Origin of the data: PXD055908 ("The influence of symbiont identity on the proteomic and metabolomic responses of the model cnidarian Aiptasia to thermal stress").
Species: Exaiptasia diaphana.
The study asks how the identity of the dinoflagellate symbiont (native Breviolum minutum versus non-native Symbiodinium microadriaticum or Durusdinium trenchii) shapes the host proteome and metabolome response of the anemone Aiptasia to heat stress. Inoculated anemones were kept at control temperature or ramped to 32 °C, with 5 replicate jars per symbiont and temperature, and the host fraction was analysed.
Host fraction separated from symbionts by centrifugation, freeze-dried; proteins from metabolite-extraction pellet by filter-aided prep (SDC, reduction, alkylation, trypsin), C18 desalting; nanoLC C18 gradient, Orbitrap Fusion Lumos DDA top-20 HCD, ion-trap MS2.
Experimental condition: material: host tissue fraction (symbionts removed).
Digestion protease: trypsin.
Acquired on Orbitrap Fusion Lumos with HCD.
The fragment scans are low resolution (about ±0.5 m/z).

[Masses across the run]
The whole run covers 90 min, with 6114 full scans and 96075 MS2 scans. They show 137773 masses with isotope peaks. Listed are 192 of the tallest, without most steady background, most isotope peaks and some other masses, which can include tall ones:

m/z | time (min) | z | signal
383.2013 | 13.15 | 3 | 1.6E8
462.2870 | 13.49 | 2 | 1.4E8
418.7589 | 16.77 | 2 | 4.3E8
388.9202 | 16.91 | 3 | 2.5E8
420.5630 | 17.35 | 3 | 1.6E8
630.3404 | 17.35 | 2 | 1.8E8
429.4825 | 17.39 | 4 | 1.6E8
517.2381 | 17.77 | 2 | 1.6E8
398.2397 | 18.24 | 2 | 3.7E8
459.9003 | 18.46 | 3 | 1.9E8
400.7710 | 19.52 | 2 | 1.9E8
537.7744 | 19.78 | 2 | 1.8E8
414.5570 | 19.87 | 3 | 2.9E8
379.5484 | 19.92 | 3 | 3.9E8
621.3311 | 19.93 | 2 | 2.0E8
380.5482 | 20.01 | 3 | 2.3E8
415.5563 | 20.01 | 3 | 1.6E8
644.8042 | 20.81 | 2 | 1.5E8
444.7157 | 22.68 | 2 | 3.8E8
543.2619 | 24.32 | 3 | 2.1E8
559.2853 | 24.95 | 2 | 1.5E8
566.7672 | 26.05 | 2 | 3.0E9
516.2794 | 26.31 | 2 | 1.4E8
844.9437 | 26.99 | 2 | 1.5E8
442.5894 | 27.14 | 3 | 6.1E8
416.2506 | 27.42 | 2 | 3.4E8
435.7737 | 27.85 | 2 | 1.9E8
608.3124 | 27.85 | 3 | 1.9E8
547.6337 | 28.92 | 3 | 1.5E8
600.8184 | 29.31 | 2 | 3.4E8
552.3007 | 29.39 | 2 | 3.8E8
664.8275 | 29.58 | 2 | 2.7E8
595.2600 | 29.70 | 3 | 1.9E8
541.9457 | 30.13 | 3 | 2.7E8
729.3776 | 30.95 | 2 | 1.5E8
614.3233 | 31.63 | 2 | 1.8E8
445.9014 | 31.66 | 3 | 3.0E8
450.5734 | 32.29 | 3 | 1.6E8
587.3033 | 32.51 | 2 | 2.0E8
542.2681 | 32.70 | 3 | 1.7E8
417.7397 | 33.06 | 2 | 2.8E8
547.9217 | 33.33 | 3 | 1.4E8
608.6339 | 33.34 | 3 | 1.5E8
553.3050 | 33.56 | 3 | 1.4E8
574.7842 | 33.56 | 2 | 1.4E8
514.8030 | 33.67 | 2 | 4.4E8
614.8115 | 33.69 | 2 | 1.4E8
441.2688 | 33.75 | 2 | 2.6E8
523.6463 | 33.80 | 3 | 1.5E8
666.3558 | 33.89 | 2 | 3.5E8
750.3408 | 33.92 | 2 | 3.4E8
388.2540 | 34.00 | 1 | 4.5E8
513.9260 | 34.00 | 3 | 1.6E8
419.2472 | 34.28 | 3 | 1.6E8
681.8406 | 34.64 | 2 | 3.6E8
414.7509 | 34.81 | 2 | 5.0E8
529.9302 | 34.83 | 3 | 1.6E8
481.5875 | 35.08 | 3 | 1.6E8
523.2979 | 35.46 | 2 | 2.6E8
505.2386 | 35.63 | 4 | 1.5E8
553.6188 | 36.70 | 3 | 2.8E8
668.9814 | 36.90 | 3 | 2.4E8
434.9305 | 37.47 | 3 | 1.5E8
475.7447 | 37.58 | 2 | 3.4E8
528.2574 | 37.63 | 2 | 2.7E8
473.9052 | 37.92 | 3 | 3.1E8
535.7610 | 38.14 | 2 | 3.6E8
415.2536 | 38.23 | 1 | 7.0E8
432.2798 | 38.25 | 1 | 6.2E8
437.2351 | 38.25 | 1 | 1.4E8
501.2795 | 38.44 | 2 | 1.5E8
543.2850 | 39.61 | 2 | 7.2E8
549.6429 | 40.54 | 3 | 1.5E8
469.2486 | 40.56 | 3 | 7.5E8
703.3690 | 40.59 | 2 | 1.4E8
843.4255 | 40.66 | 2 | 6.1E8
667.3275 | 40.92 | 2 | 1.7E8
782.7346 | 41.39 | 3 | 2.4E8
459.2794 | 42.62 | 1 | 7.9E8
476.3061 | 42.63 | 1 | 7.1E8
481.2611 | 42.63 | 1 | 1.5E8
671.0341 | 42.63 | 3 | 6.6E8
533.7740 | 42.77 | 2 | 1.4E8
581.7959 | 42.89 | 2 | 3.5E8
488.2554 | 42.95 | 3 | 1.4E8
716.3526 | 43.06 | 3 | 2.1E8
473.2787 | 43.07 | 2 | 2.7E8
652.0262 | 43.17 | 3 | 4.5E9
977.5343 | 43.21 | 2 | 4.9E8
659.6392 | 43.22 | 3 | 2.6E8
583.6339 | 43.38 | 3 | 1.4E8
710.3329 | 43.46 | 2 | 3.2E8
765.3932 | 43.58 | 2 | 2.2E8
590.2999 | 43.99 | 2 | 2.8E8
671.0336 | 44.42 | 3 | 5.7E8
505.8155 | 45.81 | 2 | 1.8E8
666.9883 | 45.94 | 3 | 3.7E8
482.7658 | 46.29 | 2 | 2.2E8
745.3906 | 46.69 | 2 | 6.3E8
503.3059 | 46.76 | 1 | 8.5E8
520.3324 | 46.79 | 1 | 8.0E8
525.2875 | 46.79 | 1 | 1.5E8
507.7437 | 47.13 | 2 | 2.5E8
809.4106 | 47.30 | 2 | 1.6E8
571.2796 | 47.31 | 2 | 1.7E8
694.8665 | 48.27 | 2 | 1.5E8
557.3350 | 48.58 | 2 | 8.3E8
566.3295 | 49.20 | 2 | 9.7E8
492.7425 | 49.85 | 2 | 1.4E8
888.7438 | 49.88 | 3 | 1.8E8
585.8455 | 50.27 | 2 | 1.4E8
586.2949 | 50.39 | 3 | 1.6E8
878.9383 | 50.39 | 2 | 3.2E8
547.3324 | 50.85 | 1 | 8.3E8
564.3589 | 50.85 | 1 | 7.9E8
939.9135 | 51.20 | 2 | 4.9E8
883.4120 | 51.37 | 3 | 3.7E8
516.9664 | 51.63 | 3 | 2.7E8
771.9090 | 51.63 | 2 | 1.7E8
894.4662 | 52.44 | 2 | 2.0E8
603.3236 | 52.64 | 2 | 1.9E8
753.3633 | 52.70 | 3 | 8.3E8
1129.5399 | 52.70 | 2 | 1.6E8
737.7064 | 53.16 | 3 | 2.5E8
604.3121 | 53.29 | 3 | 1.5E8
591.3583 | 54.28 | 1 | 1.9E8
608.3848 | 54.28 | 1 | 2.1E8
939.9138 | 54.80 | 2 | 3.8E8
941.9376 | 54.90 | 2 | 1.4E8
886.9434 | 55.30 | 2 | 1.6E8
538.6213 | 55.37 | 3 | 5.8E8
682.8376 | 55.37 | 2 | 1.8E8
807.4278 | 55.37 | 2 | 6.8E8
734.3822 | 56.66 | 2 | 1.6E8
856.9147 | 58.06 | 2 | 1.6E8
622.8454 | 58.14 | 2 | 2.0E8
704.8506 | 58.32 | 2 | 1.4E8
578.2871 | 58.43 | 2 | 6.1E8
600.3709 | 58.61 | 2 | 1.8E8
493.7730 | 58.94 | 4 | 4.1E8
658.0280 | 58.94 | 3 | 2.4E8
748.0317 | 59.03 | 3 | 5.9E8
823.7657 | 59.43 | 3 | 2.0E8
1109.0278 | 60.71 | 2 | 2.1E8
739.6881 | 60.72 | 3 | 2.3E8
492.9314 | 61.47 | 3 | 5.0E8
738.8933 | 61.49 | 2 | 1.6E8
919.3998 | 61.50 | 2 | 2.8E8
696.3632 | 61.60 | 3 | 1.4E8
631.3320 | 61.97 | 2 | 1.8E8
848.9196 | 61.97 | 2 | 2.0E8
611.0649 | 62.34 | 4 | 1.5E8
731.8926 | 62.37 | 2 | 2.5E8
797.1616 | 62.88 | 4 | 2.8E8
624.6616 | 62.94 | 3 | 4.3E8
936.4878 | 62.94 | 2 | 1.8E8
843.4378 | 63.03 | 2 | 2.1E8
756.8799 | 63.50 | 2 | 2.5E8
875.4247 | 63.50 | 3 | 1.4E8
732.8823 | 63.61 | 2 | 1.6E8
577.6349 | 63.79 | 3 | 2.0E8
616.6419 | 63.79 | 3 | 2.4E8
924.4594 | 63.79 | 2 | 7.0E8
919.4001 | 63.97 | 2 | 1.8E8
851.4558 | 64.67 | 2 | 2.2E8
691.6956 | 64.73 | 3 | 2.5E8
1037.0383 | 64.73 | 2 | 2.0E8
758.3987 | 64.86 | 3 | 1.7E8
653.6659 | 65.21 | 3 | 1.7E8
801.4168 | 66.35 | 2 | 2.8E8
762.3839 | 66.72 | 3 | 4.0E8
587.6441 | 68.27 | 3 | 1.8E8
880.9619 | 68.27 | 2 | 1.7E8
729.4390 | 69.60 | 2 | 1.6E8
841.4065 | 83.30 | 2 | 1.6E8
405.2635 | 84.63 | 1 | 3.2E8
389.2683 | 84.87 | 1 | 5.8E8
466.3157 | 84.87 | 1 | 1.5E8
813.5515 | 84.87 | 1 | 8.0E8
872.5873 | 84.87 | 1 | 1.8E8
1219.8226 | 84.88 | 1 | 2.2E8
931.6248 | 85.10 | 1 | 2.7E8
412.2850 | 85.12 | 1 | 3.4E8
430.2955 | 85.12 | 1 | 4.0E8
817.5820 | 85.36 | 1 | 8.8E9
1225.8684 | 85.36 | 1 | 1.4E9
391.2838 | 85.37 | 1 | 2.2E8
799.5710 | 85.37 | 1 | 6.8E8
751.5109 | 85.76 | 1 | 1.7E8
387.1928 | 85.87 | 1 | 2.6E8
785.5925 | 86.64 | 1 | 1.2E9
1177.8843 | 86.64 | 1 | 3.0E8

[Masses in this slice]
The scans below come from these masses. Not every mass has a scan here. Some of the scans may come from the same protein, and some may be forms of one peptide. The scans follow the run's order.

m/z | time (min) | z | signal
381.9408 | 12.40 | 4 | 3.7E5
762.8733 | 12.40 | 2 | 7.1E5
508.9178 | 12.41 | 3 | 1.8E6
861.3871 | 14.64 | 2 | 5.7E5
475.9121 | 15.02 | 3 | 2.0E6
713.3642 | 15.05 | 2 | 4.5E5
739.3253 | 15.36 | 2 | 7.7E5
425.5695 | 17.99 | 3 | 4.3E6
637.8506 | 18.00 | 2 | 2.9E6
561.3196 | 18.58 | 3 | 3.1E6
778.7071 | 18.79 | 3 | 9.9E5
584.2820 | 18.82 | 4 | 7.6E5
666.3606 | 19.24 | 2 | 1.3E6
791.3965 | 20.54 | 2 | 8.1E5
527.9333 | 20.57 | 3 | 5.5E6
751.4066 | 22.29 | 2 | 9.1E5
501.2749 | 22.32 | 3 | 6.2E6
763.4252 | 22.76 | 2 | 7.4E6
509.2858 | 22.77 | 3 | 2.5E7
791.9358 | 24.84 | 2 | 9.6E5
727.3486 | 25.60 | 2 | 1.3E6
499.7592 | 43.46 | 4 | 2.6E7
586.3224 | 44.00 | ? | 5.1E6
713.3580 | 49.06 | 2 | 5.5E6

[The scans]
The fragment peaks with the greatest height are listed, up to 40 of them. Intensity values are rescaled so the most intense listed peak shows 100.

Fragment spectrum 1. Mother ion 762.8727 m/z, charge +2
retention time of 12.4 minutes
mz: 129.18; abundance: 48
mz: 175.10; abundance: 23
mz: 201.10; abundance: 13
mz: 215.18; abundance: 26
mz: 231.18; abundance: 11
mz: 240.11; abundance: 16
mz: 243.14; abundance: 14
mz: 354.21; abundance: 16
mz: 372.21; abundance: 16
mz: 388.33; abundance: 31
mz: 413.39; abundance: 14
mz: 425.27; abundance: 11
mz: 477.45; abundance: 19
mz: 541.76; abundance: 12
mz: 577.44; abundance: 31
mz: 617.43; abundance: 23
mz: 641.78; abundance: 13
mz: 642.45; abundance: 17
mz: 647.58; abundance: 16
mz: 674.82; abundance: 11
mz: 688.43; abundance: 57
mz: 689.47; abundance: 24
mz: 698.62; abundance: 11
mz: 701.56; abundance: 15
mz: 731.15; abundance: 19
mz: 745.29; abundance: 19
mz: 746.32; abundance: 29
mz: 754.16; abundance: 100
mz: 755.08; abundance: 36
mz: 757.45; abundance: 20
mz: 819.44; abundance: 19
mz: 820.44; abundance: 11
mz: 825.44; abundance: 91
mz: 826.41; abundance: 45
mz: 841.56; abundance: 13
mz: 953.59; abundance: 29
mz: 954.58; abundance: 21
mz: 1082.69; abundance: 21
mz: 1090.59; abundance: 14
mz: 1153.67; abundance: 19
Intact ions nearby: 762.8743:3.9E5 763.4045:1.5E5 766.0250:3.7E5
Candidate: ELEAEKHANDVNR
Confidence: high, 99%
Annotated peaks:
mz,ion
175.10,y1
215.18,a2
243.14,b2
354.21,b3-H2O
372.21,b3
388.33,y3
413.39,y7²⁺
425.27,b4-H2O
477.45,y8²⁺
541.76,y9²⁺
577.44,y10²⁺
617.43,y5
688.43,y6
689.47,y6 M+1
698.62,y12²⁺
754.16,precursor-H2O²⁺
819.44,b7-H2O
825.44,y7
826.41,y7 M+1
953.59,y8
954.58,y8 M+1
1082.69,y9
1153.67,y10

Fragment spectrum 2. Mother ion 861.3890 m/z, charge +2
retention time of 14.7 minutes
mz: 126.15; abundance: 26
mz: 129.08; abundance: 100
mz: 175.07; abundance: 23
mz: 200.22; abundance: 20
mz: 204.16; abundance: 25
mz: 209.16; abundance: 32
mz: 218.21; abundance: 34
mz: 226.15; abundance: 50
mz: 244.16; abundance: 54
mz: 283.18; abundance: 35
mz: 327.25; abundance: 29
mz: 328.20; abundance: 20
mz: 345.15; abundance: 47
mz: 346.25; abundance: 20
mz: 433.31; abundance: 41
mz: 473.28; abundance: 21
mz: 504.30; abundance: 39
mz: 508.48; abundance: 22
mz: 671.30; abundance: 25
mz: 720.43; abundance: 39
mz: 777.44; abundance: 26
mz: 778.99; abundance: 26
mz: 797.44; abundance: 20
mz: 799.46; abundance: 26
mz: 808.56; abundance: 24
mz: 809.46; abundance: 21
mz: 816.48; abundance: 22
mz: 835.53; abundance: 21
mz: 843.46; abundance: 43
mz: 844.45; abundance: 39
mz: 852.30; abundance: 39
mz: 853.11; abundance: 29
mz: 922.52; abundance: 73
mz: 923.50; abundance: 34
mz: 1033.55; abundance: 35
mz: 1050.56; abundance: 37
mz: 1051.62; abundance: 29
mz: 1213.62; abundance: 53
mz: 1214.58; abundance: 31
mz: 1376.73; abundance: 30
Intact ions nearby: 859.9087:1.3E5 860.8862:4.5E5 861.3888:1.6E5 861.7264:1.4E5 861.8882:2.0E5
Candidate: DKTYYQSDSEASQAK at M+1
Confidence: high, 99%
Annotated peaks:
mz,ion
129.08,y1-H2O
200.22,y2-H2O
218.21,y2
226.15,b2-H2O
244.16,b2
327.25,b3-H2O
345.15,b3
346.25,y3
433.31,y4
504.30,y5
508.48,b4
671.30,b5
720.43,y7
799.46,b6
835.53,y8
852.30,precursor-H2O²⁺
922.52,y9
923.50,y9 M+1
1033.55,y10-NH3
1050.56,y10
1051.62,y10 M+1
1213.62,y11
1214.58,y11 M+1
1376.73,y12

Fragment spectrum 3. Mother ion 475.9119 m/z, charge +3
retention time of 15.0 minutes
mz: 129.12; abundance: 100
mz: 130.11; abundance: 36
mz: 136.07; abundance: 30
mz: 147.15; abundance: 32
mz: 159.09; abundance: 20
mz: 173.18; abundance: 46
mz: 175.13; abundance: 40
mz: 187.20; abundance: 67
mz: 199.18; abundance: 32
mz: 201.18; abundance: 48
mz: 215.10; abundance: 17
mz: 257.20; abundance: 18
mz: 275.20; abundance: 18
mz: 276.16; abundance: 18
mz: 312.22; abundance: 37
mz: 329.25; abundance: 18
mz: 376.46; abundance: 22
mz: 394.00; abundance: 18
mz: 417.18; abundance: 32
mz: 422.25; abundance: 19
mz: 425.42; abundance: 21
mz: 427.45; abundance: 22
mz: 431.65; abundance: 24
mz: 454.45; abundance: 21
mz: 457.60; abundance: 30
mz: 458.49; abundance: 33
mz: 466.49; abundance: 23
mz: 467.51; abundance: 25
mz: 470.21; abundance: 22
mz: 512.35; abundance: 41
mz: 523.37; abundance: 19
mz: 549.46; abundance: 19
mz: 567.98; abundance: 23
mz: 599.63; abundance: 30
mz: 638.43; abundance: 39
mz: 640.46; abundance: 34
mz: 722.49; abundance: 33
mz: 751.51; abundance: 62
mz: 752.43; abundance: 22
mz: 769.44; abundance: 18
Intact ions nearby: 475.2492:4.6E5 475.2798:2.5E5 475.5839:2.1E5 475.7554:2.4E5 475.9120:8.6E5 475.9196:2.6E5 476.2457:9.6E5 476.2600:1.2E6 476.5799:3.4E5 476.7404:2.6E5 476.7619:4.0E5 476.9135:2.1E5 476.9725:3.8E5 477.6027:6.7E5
Candidate: KYHDLEQSLHR
Confidence: high, 99%
Annotated peaks:
mz,ion
136.07,imm. Y
175.13,y1
215.10,b3²⁺
275.20,b2-NH3
312.22,y2
329.25,b5²⁺
376.46,y6-H2O²⁺
394.00,b6²⁺
425.42,y3
457.60,b7²⁺
470.21,precursor-H2O³⁺
512.35,y4
567.98,y9²⁺
640.46,y5
769.44,y6

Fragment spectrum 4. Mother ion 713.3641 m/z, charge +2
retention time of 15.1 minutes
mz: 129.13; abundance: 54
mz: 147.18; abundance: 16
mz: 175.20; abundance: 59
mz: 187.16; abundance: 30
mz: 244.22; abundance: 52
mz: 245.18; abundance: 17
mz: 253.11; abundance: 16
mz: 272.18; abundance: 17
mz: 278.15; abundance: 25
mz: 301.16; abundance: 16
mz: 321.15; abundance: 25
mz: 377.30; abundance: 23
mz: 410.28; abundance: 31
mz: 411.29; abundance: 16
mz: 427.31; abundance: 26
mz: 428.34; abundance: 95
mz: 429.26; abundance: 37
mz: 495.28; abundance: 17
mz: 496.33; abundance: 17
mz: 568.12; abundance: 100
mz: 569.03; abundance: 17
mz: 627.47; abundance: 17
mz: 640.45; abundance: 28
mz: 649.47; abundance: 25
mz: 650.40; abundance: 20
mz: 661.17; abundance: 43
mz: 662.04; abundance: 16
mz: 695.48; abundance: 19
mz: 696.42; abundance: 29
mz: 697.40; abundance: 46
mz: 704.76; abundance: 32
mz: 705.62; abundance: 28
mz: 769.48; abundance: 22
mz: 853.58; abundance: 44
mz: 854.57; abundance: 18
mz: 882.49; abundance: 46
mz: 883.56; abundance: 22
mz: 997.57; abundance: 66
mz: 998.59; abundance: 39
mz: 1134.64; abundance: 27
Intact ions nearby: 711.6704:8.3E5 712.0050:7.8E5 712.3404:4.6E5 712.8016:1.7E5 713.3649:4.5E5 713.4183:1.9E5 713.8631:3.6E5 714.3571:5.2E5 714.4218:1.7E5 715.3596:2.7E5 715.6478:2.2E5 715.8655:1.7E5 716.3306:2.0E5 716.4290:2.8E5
Same neutral mass as scan 3, in a different charge state and at about the same time. The peaks in common include that scan's y1, y5, y6 and y9²⁺.
Candidate: KYHDLEQSLHR
Confidence: high, 99%
Annotated peaks:
mz,ion
175.20,y1
495.28,y4-NH3
568.12,y9²⁺
640.45,y5
649.47,y10²⁺
704.76,precursor-H2O²⁺
769.48,y6
882.49,y7
883.56,y7 M+1
997.57,y8
998.59,y8 M+1
1134.64,y9

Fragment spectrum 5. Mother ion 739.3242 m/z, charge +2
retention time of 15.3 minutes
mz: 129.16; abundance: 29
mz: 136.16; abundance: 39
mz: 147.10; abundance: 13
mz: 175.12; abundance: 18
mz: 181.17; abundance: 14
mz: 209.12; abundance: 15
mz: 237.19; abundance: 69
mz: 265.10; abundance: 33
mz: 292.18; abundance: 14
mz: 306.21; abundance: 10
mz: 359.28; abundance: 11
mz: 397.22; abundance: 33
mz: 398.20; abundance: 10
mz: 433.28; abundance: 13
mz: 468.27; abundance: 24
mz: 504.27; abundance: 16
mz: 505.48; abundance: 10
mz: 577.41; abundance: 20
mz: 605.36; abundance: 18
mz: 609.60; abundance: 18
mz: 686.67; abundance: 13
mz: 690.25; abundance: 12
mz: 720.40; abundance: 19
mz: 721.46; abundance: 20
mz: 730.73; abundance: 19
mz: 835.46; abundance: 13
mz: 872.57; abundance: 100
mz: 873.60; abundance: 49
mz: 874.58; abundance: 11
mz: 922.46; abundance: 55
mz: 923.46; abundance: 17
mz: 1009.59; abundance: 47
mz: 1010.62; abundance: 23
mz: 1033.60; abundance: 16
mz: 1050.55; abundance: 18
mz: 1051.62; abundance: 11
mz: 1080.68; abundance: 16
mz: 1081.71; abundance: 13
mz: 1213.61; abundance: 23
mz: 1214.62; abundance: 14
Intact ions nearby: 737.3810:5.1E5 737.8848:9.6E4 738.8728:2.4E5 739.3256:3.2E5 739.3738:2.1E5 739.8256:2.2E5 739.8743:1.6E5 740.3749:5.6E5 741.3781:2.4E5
Candidate: TYYQSDSEASQAK
Confidence: high, 99%
Annotated peaks:
mz,ion
129.16,y1-H2O
136.16,imm. Y
147.10,y1
237.19,a2
265.10,b2
433.28,y4
504.27,y5
720.40,y7
835.46,y8
922.46,y9
923.46,y9 M+1
1050.55,y10
1051.62,y10 M+1
1213.61,y11
1214.62,y11 M+1

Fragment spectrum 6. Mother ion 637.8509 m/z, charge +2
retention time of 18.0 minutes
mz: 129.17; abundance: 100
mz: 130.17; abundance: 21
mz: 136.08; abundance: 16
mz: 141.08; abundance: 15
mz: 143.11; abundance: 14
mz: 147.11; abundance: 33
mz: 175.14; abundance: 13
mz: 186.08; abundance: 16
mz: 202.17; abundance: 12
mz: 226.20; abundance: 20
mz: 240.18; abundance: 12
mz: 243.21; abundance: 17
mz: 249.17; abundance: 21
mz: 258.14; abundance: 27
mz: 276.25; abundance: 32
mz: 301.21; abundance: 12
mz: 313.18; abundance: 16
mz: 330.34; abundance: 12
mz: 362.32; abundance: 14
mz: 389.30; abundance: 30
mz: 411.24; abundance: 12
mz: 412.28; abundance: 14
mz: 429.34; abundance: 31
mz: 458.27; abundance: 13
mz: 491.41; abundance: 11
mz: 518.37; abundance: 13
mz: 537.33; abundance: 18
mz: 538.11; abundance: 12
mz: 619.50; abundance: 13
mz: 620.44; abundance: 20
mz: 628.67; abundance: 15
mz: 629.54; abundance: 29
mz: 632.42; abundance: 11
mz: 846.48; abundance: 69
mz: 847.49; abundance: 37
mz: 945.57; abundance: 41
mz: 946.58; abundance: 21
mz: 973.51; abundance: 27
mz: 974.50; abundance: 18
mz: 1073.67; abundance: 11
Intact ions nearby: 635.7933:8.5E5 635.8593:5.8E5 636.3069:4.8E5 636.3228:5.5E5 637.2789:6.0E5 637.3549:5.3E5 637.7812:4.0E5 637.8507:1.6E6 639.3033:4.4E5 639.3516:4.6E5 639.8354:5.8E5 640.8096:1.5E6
Candidate: SNKVSQLEIEK
Confidence: high, 99%
Annotated peaks:
mz,ion
129.17,y1-H2O
147.11,y1
202.17,b2
258.14,y2-H2O
276.25,y2
313.18,b3-NH3
330.34,b3
389.30,y3
411.24,b4-H2O
412.28,b4-NH3
429.34,b4
518.37,y4
537.33,y9²⁺
846.48,y7
847.49,y7 M+1
945.57,y8
946.58,y8 M+1
1073.67,y9

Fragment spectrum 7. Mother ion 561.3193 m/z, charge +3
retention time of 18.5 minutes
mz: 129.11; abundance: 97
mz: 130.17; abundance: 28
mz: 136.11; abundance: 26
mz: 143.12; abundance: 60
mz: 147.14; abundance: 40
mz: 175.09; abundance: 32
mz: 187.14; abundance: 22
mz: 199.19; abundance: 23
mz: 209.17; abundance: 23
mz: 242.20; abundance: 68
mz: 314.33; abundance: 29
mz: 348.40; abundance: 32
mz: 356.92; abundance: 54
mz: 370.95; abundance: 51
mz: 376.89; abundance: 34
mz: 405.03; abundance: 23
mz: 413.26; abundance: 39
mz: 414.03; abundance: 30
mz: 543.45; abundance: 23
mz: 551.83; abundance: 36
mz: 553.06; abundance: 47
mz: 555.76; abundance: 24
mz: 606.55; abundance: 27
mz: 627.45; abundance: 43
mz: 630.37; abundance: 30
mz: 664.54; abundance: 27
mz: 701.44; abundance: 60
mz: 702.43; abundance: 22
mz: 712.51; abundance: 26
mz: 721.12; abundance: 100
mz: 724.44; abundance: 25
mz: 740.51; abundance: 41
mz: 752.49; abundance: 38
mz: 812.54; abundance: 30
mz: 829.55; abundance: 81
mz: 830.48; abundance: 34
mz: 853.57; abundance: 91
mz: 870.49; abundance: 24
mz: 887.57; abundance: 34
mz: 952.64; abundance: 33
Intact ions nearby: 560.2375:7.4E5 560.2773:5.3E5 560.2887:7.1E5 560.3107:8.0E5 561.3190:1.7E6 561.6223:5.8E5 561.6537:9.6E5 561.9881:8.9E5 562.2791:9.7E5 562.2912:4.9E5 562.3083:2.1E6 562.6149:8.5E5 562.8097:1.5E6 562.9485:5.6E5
Candidate: RLKNDLIQANNQVR
Confidence: fairly high, 95%
Annotated peaks:
mz,ion
129.11,a1
175.09,y1
242.20,a2
314.33,b5²⁺
370.95,b6²⁺
555.76,precursor-H2O³⁺
627.45,b5
630.37,y5
701.44,y6
702.43,y6 M+1
712.51,a6
740.51,b6
829.55,y7
830.48,y7 M+1
853.57,b7

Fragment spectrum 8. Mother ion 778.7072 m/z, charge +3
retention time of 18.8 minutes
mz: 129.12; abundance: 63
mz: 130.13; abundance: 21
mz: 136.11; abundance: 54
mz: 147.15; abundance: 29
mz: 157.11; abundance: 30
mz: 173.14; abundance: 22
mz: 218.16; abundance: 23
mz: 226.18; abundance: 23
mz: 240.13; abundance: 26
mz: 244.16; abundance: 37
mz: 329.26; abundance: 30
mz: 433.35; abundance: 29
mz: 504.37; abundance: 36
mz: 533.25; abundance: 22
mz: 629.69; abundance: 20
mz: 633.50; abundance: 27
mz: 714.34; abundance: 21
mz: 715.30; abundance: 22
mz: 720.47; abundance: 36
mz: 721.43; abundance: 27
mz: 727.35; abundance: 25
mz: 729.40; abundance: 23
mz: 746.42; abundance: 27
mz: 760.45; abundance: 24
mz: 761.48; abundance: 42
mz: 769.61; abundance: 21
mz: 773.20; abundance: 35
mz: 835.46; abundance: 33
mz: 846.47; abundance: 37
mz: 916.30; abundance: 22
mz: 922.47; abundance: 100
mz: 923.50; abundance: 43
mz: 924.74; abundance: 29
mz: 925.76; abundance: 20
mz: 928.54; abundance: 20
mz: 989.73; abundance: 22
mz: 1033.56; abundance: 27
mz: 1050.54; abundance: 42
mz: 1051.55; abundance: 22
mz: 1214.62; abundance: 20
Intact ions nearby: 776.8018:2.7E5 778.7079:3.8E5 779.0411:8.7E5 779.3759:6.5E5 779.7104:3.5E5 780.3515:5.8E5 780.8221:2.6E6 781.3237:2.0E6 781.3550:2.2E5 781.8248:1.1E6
Compared with scan 5, this peptide measures about 856.47 Da heavier. Recurring here: scan 5's y1, y4, y5, y7, y8, y9 and y10.
Candidate: VGSIEKDKTYYQSDSEASQAK
Confidence: high, 99%
Annotated peaks:
mz,ion
129.12,a2 or y1-H2O
136.11,imm. Y
147.15,y1
157.11,b2
218.16,y2
226.18,b3-H2O
244.16,b3
329.26,y3-NH3 or a4
433.35,y4
504.37,y5
633.50,y6
720.47,y7
729.40,b7
835.46,y8
916.30,b16²⁺ or y16-H2O²⁺
922.47,y9
923.50,y9 M+1
989.73,y17²⁺
1050.54,y10
1051.55,y10 M+1

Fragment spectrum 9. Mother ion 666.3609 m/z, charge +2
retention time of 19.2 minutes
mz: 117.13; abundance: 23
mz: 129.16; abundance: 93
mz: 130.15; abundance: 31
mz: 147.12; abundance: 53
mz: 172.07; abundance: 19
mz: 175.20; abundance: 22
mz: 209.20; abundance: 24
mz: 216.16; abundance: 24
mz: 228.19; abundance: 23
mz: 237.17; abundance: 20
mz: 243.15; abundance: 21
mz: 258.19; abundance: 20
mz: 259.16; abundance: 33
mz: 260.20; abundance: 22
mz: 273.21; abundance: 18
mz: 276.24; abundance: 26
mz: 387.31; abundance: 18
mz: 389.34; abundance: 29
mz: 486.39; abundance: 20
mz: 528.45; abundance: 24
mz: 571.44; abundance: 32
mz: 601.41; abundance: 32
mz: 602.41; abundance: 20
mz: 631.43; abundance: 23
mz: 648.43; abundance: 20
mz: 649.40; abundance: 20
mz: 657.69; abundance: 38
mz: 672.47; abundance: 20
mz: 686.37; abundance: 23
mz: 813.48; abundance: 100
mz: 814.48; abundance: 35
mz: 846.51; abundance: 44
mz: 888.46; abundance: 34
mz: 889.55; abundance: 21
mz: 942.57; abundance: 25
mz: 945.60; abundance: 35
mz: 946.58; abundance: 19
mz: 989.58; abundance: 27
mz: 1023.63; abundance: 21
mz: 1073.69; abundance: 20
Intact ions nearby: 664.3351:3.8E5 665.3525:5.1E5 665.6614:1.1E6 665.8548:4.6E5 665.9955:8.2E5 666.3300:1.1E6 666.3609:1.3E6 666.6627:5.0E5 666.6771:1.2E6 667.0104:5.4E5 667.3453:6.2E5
Relative to scan 6, this peptide measures about 57.02 Da heavier. The peaks in common include that scan's y1, y2, y3, y7, y8 and y9. Shifted by that mass: that scan's b2 to 259.16, b3 to 387.31, b4 to 486.39.
Candidate: (cam)-SNKVSQLEIEK
Confidence: medium, 65%
Annotated peaks:
mz,ion
117.13,a1
129.16,y1-H2O
147.12,y1
258.19,y2-H2O
259.16,b2
276.24,y2
387.31,b3
389.34,y3
486.39,b4
631.43,y5
657.69,precursor-H2O²⁺
846.51,y7
945.60,y8
946.58,y8 M+1
1073.69,y9

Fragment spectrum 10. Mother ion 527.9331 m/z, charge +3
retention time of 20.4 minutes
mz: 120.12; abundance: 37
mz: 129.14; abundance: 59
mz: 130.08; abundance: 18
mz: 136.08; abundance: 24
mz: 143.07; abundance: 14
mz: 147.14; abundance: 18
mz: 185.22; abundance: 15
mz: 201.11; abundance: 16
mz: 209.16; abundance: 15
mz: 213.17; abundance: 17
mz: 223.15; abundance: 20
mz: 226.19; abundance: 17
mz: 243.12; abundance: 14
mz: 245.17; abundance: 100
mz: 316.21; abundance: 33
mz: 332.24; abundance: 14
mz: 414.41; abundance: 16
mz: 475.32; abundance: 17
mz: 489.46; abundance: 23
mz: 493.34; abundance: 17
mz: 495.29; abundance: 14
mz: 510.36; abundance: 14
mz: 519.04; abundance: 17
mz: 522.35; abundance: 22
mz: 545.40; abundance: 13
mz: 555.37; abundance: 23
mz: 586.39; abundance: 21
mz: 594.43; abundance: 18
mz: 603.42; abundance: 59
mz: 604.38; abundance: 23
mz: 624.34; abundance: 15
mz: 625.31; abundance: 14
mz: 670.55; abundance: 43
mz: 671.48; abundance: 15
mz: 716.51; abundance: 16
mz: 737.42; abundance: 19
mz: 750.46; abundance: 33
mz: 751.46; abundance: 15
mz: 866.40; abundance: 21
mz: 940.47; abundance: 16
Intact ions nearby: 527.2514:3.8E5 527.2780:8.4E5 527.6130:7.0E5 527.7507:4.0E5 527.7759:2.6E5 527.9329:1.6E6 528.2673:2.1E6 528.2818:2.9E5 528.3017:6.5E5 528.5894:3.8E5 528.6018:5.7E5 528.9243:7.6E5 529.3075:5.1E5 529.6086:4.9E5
Candidate: NKSYEDEINSVRK
Confidence: high, 99%
Annotated peaks:
mz,ion
129.14,y1-H2O
136.08,imm. Y
147.14,y1
226.19,b2-NH3
243.12,b2
245.17,y4²⁺
414.41,y7-H2O²⁺
475.32,b4-H2O
489.46,y4
493.34,b4
522.35,precursor-H2O³⁺
545.40,y9²⁺
586.39,y5-NH3
603.42,y5
670.55,y11²⁺
716.51,y6
737.42,b6
866.40,b7

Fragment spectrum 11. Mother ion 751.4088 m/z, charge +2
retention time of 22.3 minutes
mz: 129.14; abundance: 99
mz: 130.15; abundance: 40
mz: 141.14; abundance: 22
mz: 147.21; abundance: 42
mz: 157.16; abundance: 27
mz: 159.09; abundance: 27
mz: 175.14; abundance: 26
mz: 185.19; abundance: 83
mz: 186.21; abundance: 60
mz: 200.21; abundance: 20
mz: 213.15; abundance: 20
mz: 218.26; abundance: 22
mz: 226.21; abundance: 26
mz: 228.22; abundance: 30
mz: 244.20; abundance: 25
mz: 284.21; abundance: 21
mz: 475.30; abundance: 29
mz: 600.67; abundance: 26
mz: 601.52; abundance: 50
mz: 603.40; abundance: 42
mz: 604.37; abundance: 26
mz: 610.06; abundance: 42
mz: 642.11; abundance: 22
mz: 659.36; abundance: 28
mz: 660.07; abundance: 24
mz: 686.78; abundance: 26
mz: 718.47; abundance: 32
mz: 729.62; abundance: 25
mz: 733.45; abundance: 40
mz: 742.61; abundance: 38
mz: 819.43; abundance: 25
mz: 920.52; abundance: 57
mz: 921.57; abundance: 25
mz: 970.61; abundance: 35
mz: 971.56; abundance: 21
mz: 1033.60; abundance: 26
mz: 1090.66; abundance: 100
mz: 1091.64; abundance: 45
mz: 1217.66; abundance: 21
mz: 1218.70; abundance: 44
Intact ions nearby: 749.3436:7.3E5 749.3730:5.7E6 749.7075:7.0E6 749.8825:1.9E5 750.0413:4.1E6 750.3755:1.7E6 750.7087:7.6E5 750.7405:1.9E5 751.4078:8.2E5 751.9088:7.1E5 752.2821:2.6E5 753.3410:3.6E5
Candidate: LAVQGLTTDKHYR
Confidence: high, 99%
Annotated peaks:
mz,ion
157.16,a2 or y1-H2O
175.14,y1
185.19,b2
284.21,b3
475.30,y3
603.40,y4
610.06,y10²⁺
659.36,y11²⁺
718.47,y5
742.61,precursor-H2O²⁺
819.43,y6
920.52,y7
921.57,y7 M+1
1033.60,y8
1090.66,y9
1091.64,y9 M+1
1218.70,y10

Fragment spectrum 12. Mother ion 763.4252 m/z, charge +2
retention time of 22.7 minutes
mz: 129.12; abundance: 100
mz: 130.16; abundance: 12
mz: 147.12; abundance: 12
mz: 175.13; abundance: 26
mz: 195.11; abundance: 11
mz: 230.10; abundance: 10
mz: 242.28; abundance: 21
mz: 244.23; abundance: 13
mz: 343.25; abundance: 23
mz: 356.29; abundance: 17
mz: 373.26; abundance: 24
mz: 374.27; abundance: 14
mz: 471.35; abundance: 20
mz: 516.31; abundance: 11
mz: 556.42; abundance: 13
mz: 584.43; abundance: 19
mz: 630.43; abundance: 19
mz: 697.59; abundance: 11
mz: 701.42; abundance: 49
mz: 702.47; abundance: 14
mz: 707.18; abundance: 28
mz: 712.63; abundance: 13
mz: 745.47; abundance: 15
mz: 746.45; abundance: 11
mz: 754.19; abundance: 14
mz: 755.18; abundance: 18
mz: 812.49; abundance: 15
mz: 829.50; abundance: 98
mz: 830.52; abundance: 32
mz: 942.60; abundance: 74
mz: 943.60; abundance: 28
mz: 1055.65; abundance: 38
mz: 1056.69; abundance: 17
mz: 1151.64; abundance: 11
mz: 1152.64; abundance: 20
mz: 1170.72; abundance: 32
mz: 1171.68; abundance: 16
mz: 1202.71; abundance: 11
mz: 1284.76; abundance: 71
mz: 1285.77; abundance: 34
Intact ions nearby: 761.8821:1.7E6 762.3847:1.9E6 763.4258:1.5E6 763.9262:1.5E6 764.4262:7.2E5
Relative to scan 7, the neutral mass is about 156.10 Da lighter. The peaks in common include scan 7's y1, y5, y6 and y7. Moved by the same mass: that scan's b5 to 471.35 (b4 here), b6 to 584.43 (b5 here), b7 to 697.59 (b6 here).
Candidate: LKNDLIQANNQVR
Confidence: high, 99%
Annotated peaks:
mz,ion
175.13,y1
242.28,b2
356.29,b3
471.35,b4
516.31,y4
556.42,a5
584.43,b5
630.43,y5
697.59,b6
701.42,y6
702.47,y6 M+1
707.18,y12²⁺
812.49,y7-NH3
829.50,y7
830.52,y7 M+1
942.60,y8
943.60,y8 M+1
1055.65,y9
1056.69,y9 M+1
1152.64,y10-H2O
1170.72,y10
1171.68,y10 M+1
1284.76,y11
1285.77,y11 M+1

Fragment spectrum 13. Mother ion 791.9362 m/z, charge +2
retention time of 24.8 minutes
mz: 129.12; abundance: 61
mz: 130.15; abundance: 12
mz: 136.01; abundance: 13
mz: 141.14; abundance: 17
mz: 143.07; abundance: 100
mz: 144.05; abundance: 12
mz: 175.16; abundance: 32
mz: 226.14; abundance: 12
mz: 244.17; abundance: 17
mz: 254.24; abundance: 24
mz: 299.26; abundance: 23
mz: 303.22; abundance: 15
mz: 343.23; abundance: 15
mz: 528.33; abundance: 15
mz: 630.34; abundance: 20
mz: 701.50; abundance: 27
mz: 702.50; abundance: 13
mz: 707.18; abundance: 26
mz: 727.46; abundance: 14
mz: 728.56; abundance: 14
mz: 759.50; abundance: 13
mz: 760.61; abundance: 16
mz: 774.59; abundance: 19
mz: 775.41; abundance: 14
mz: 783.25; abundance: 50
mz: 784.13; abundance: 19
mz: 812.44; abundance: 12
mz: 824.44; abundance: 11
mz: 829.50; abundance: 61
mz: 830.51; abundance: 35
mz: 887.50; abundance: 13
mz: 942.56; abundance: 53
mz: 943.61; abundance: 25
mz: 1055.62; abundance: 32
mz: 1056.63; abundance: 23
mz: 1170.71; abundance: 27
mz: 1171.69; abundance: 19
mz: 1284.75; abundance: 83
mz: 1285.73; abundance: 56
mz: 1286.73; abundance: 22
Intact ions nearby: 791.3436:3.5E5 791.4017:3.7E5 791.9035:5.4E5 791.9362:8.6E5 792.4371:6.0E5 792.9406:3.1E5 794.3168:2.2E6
Against scan 12, this peptide measures about 57.02 Da heavier. Recurring here: that scan's y5, y6, y7, y8, y9, y10, y11 and y12²⁺. Shifted by that mass: scan 12's b2 to 299.26, b4 to 528.33.
Candidate: (cam)-LKNDLIQANNQVR
Confidence: fairly high, 85%
Annotated peaks:
mz,ion
143.07,a1
175.16,y1
299.26,b2
528.33,b4
630.34,y5
701.50,y6
702.50,y6 M+1
707.18,y12²⁺
783.25,precursor-H2O²⁺
812.44,y7-NH3
829.50,y7
830.51,y7 M+1
942.56,y8
943.61,y8 M+1
1055.62,y9
1056.63,y9 M+1
1170.71,y10
1171.69,y10 M+1
1284.75,y11
1285.73,y11 M+1

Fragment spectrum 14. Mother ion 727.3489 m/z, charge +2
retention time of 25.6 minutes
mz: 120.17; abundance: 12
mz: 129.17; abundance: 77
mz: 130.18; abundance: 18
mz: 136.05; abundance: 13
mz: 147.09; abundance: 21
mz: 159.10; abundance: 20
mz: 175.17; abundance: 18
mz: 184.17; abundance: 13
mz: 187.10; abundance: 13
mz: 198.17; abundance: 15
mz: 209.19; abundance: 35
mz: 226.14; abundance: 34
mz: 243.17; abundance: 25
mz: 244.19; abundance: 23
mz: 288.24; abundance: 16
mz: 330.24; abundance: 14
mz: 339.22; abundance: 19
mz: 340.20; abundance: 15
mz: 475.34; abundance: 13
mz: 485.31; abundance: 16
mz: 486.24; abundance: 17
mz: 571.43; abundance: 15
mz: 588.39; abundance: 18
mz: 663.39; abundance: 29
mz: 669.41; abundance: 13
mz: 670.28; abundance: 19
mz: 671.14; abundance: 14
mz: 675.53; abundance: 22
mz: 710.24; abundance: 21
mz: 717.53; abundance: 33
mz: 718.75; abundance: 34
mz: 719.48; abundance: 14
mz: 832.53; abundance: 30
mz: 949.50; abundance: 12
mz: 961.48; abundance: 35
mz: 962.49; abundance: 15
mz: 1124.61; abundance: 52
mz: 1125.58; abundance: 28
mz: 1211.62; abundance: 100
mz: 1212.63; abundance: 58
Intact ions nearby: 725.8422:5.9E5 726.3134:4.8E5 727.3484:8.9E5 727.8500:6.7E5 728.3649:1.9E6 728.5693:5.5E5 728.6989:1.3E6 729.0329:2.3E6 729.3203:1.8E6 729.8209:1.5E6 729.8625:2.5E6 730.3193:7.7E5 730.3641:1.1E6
Against scan 10, this peptide measures about 128.09 Da lighter. The peaks in common include that scan's b2. Shifted by that mass: scan 10's y5 to 475.34 (y4 here), y6 to 588.39 (y5 here).
Candidate: NKSYEDEINSVR
Confidence: high, 99%
Annotated peaks:
mz,ion
136.05,imm. Y
175.17,y1
226.14,b2-NH3
243.17,b2
330.24,b3
475.34,y4
571.43,y5-NH3
588.39,y5
670.28,y11²⁺
717.53,y6
718.75,precursor-H2O²⁺
832.53,y7
961.48,y8
1124.61,y9
1125.58,y9 M+1
1211.62,y10
1212.63,y10 M+1

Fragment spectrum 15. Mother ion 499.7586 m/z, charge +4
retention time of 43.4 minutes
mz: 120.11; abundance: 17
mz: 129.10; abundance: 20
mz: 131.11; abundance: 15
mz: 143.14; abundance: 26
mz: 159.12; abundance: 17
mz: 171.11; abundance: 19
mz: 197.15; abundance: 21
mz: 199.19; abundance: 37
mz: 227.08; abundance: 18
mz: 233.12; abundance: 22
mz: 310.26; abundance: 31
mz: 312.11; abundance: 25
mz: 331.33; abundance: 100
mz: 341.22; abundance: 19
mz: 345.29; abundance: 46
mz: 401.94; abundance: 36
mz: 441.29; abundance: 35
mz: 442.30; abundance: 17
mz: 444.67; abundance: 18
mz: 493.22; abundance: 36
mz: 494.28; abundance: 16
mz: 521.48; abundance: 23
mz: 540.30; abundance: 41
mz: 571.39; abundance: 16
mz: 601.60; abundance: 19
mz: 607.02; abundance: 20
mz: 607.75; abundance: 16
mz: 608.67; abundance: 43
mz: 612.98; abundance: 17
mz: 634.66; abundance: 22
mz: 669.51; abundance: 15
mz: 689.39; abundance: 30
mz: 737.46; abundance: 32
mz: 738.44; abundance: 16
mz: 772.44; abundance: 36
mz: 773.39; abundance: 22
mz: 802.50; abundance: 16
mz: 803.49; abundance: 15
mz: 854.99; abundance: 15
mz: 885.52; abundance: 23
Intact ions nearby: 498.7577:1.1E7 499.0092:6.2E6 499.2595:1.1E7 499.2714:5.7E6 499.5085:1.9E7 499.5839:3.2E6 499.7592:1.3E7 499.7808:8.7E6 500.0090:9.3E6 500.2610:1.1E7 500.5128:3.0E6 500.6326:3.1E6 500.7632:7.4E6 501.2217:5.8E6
Candidate: ASQEEILKAEENIVEHR at M+1
Confidence: fairly high, 90%
Annotated peaks:
mz,ion
131.11,a2
159.12,b2
312.11,y2
441.29,y3
540.30,y4
612.98,y10²⁺
669.51,y11²⁺
854.99,y14²⁺

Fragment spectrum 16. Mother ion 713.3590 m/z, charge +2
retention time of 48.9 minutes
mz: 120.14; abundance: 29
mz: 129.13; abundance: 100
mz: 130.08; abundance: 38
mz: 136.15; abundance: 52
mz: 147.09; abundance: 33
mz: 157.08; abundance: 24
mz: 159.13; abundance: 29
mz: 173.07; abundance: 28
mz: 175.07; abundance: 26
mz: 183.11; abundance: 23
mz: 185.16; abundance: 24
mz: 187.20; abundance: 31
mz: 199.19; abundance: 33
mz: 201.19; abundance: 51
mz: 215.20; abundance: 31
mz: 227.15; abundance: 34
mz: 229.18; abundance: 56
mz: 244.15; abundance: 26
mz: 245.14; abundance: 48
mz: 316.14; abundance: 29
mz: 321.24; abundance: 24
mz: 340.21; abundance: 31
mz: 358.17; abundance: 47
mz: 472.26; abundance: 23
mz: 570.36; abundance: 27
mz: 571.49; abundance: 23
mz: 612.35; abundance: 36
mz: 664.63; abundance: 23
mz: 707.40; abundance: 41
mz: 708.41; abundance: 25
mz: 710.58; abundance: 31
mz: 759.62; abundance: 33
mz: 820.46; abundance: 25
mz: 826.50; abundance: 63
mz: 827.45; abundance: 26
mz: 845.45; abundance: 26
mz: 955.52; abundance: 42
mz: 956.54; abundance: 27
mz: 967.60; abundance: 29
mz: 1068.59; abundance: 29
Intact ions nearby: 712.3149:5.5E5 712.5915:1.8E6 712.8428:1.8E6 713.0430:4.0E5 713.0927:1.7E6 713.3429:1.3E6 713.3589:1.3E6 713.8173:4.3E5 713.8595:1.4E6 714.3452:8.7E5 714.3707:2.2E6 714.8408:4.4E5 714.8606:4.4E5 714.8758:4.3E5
Candidate: LDELETLYQSSK
Confidence: high, 99%
Annotated peaks:
mz,ion
129.13,y1-H2O
136.15,imm. Y
147.09,y1
201.19,a2
229.18,b2
321.24,y3
340.21,b3-H2O
358.17,b3
612.35,y5
826.50,y7
827.45,y7 M+1
955.52,y8
956.54,y8 M+1
1068.59,y9

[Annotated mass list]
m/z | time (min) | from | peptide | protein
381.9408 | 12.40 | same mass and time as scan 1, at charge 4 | ELEAEKHANDVNR | Uncharacterized protein (A0A913XQA7)
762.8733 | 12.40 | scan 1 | ELEAEKHANDVNR | Uncharacterized protein (A0A913XQA7)
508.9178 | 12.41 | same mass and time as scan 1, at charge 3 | ELEAEKHANDVNR | Uncharacterized protein (A0A913XQA7)
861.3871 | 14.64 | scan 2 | DKTYYQSDSEASQAK at M+1 | Uncharacterized protein (A0A913XQA7)
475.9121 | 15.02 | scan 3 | KYHDLEQSLHR | Uncharacterized protein (A0A913XQA7)
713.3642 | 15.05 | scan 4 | KYHDLEQSLHR | Uncharacterized protein (A0A913XQA7)
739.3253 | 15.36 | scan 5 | TYYQSDSEASQAK | Uncharacterized protein (A0A913XQA7)
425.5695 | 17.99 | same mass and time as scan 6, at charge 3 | SNKVSQLEIEK | Uncharacterized protein (A0A913XQA7)
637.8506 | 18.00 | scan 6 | SNKVSQLEIEK | Uncharacterized protein (A0A913XQA7)
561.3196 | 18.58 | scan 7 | RLKNDLIQANNQVR | Uncharacterized protein (A0A913XQA7)
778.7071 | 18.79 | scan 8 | VGSIEKDKTYYQSDSEASQAK | Uncharacterized protein (A0A913XQA7)
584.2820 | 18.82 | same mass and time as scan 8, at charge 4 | VGSIEKDKTYYQSDSEASQAK | Uncharacterized protein (A0A913XQA7)
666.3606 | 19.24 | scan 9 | (cam)-SNKVSQLEIEK (uncertain) | Uncharacterized protein (A0A913XQA7), if the peptide is right
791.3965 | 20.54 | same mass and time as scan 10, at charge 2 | NKSYEDEINSVRK | Uncharacterized protein (A0A913XQA7)
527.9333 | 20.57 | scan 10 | NKSYEDEINSVRK | Uncharacterized protein (A0A913XQA7)
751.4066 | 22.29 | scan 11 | LAVQGLTTDKHYR | Uncharacterized protein (A0A913XQA7)
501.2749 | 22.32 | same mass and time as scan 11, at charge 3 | LAVQGLTTDKHYR | Uncharacterized protein (A0A913XQA7)
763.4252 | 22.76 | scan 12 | LKNDLIQANNQVR | Uncharacterized protein (A0A913XQA7)
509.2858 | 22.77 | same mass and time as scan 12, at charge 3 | LKNDLIQANNQVR | Uncharacterized protein (A0A913XQA7)
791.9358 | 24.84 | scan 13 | (cam)-LKNDLIQANNQVR | Uncharacterized protein (A0A913XQA7)
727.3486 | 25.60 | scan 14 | NKSYEDEINSVR | Uncharacterized protein (A0A913XQA7)
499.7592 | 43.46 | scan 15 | ASQEEILKAEENIVEHR at M+1 | Uncharacterized protein (A0A913XQA7)
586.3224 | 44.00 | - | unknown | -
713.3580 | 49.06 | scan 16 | LDELETLYQSSK | Uncharacterized protein (A0A913XQA7)

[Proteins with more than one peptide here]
- Scans 1, 2, 3, 4, 5, 6, 7, 8, 10, 11, 12, 13, 14, 15 and 16: 13 peptides of Uncharacterized protein (A0A913XQA7). These scans cover residues 906-926, 929-942, 969-994, 1038-1049, 1063-1073, 1093-1103 and 1152-1181 of its 2799 residues. Scan 9 may belong here too.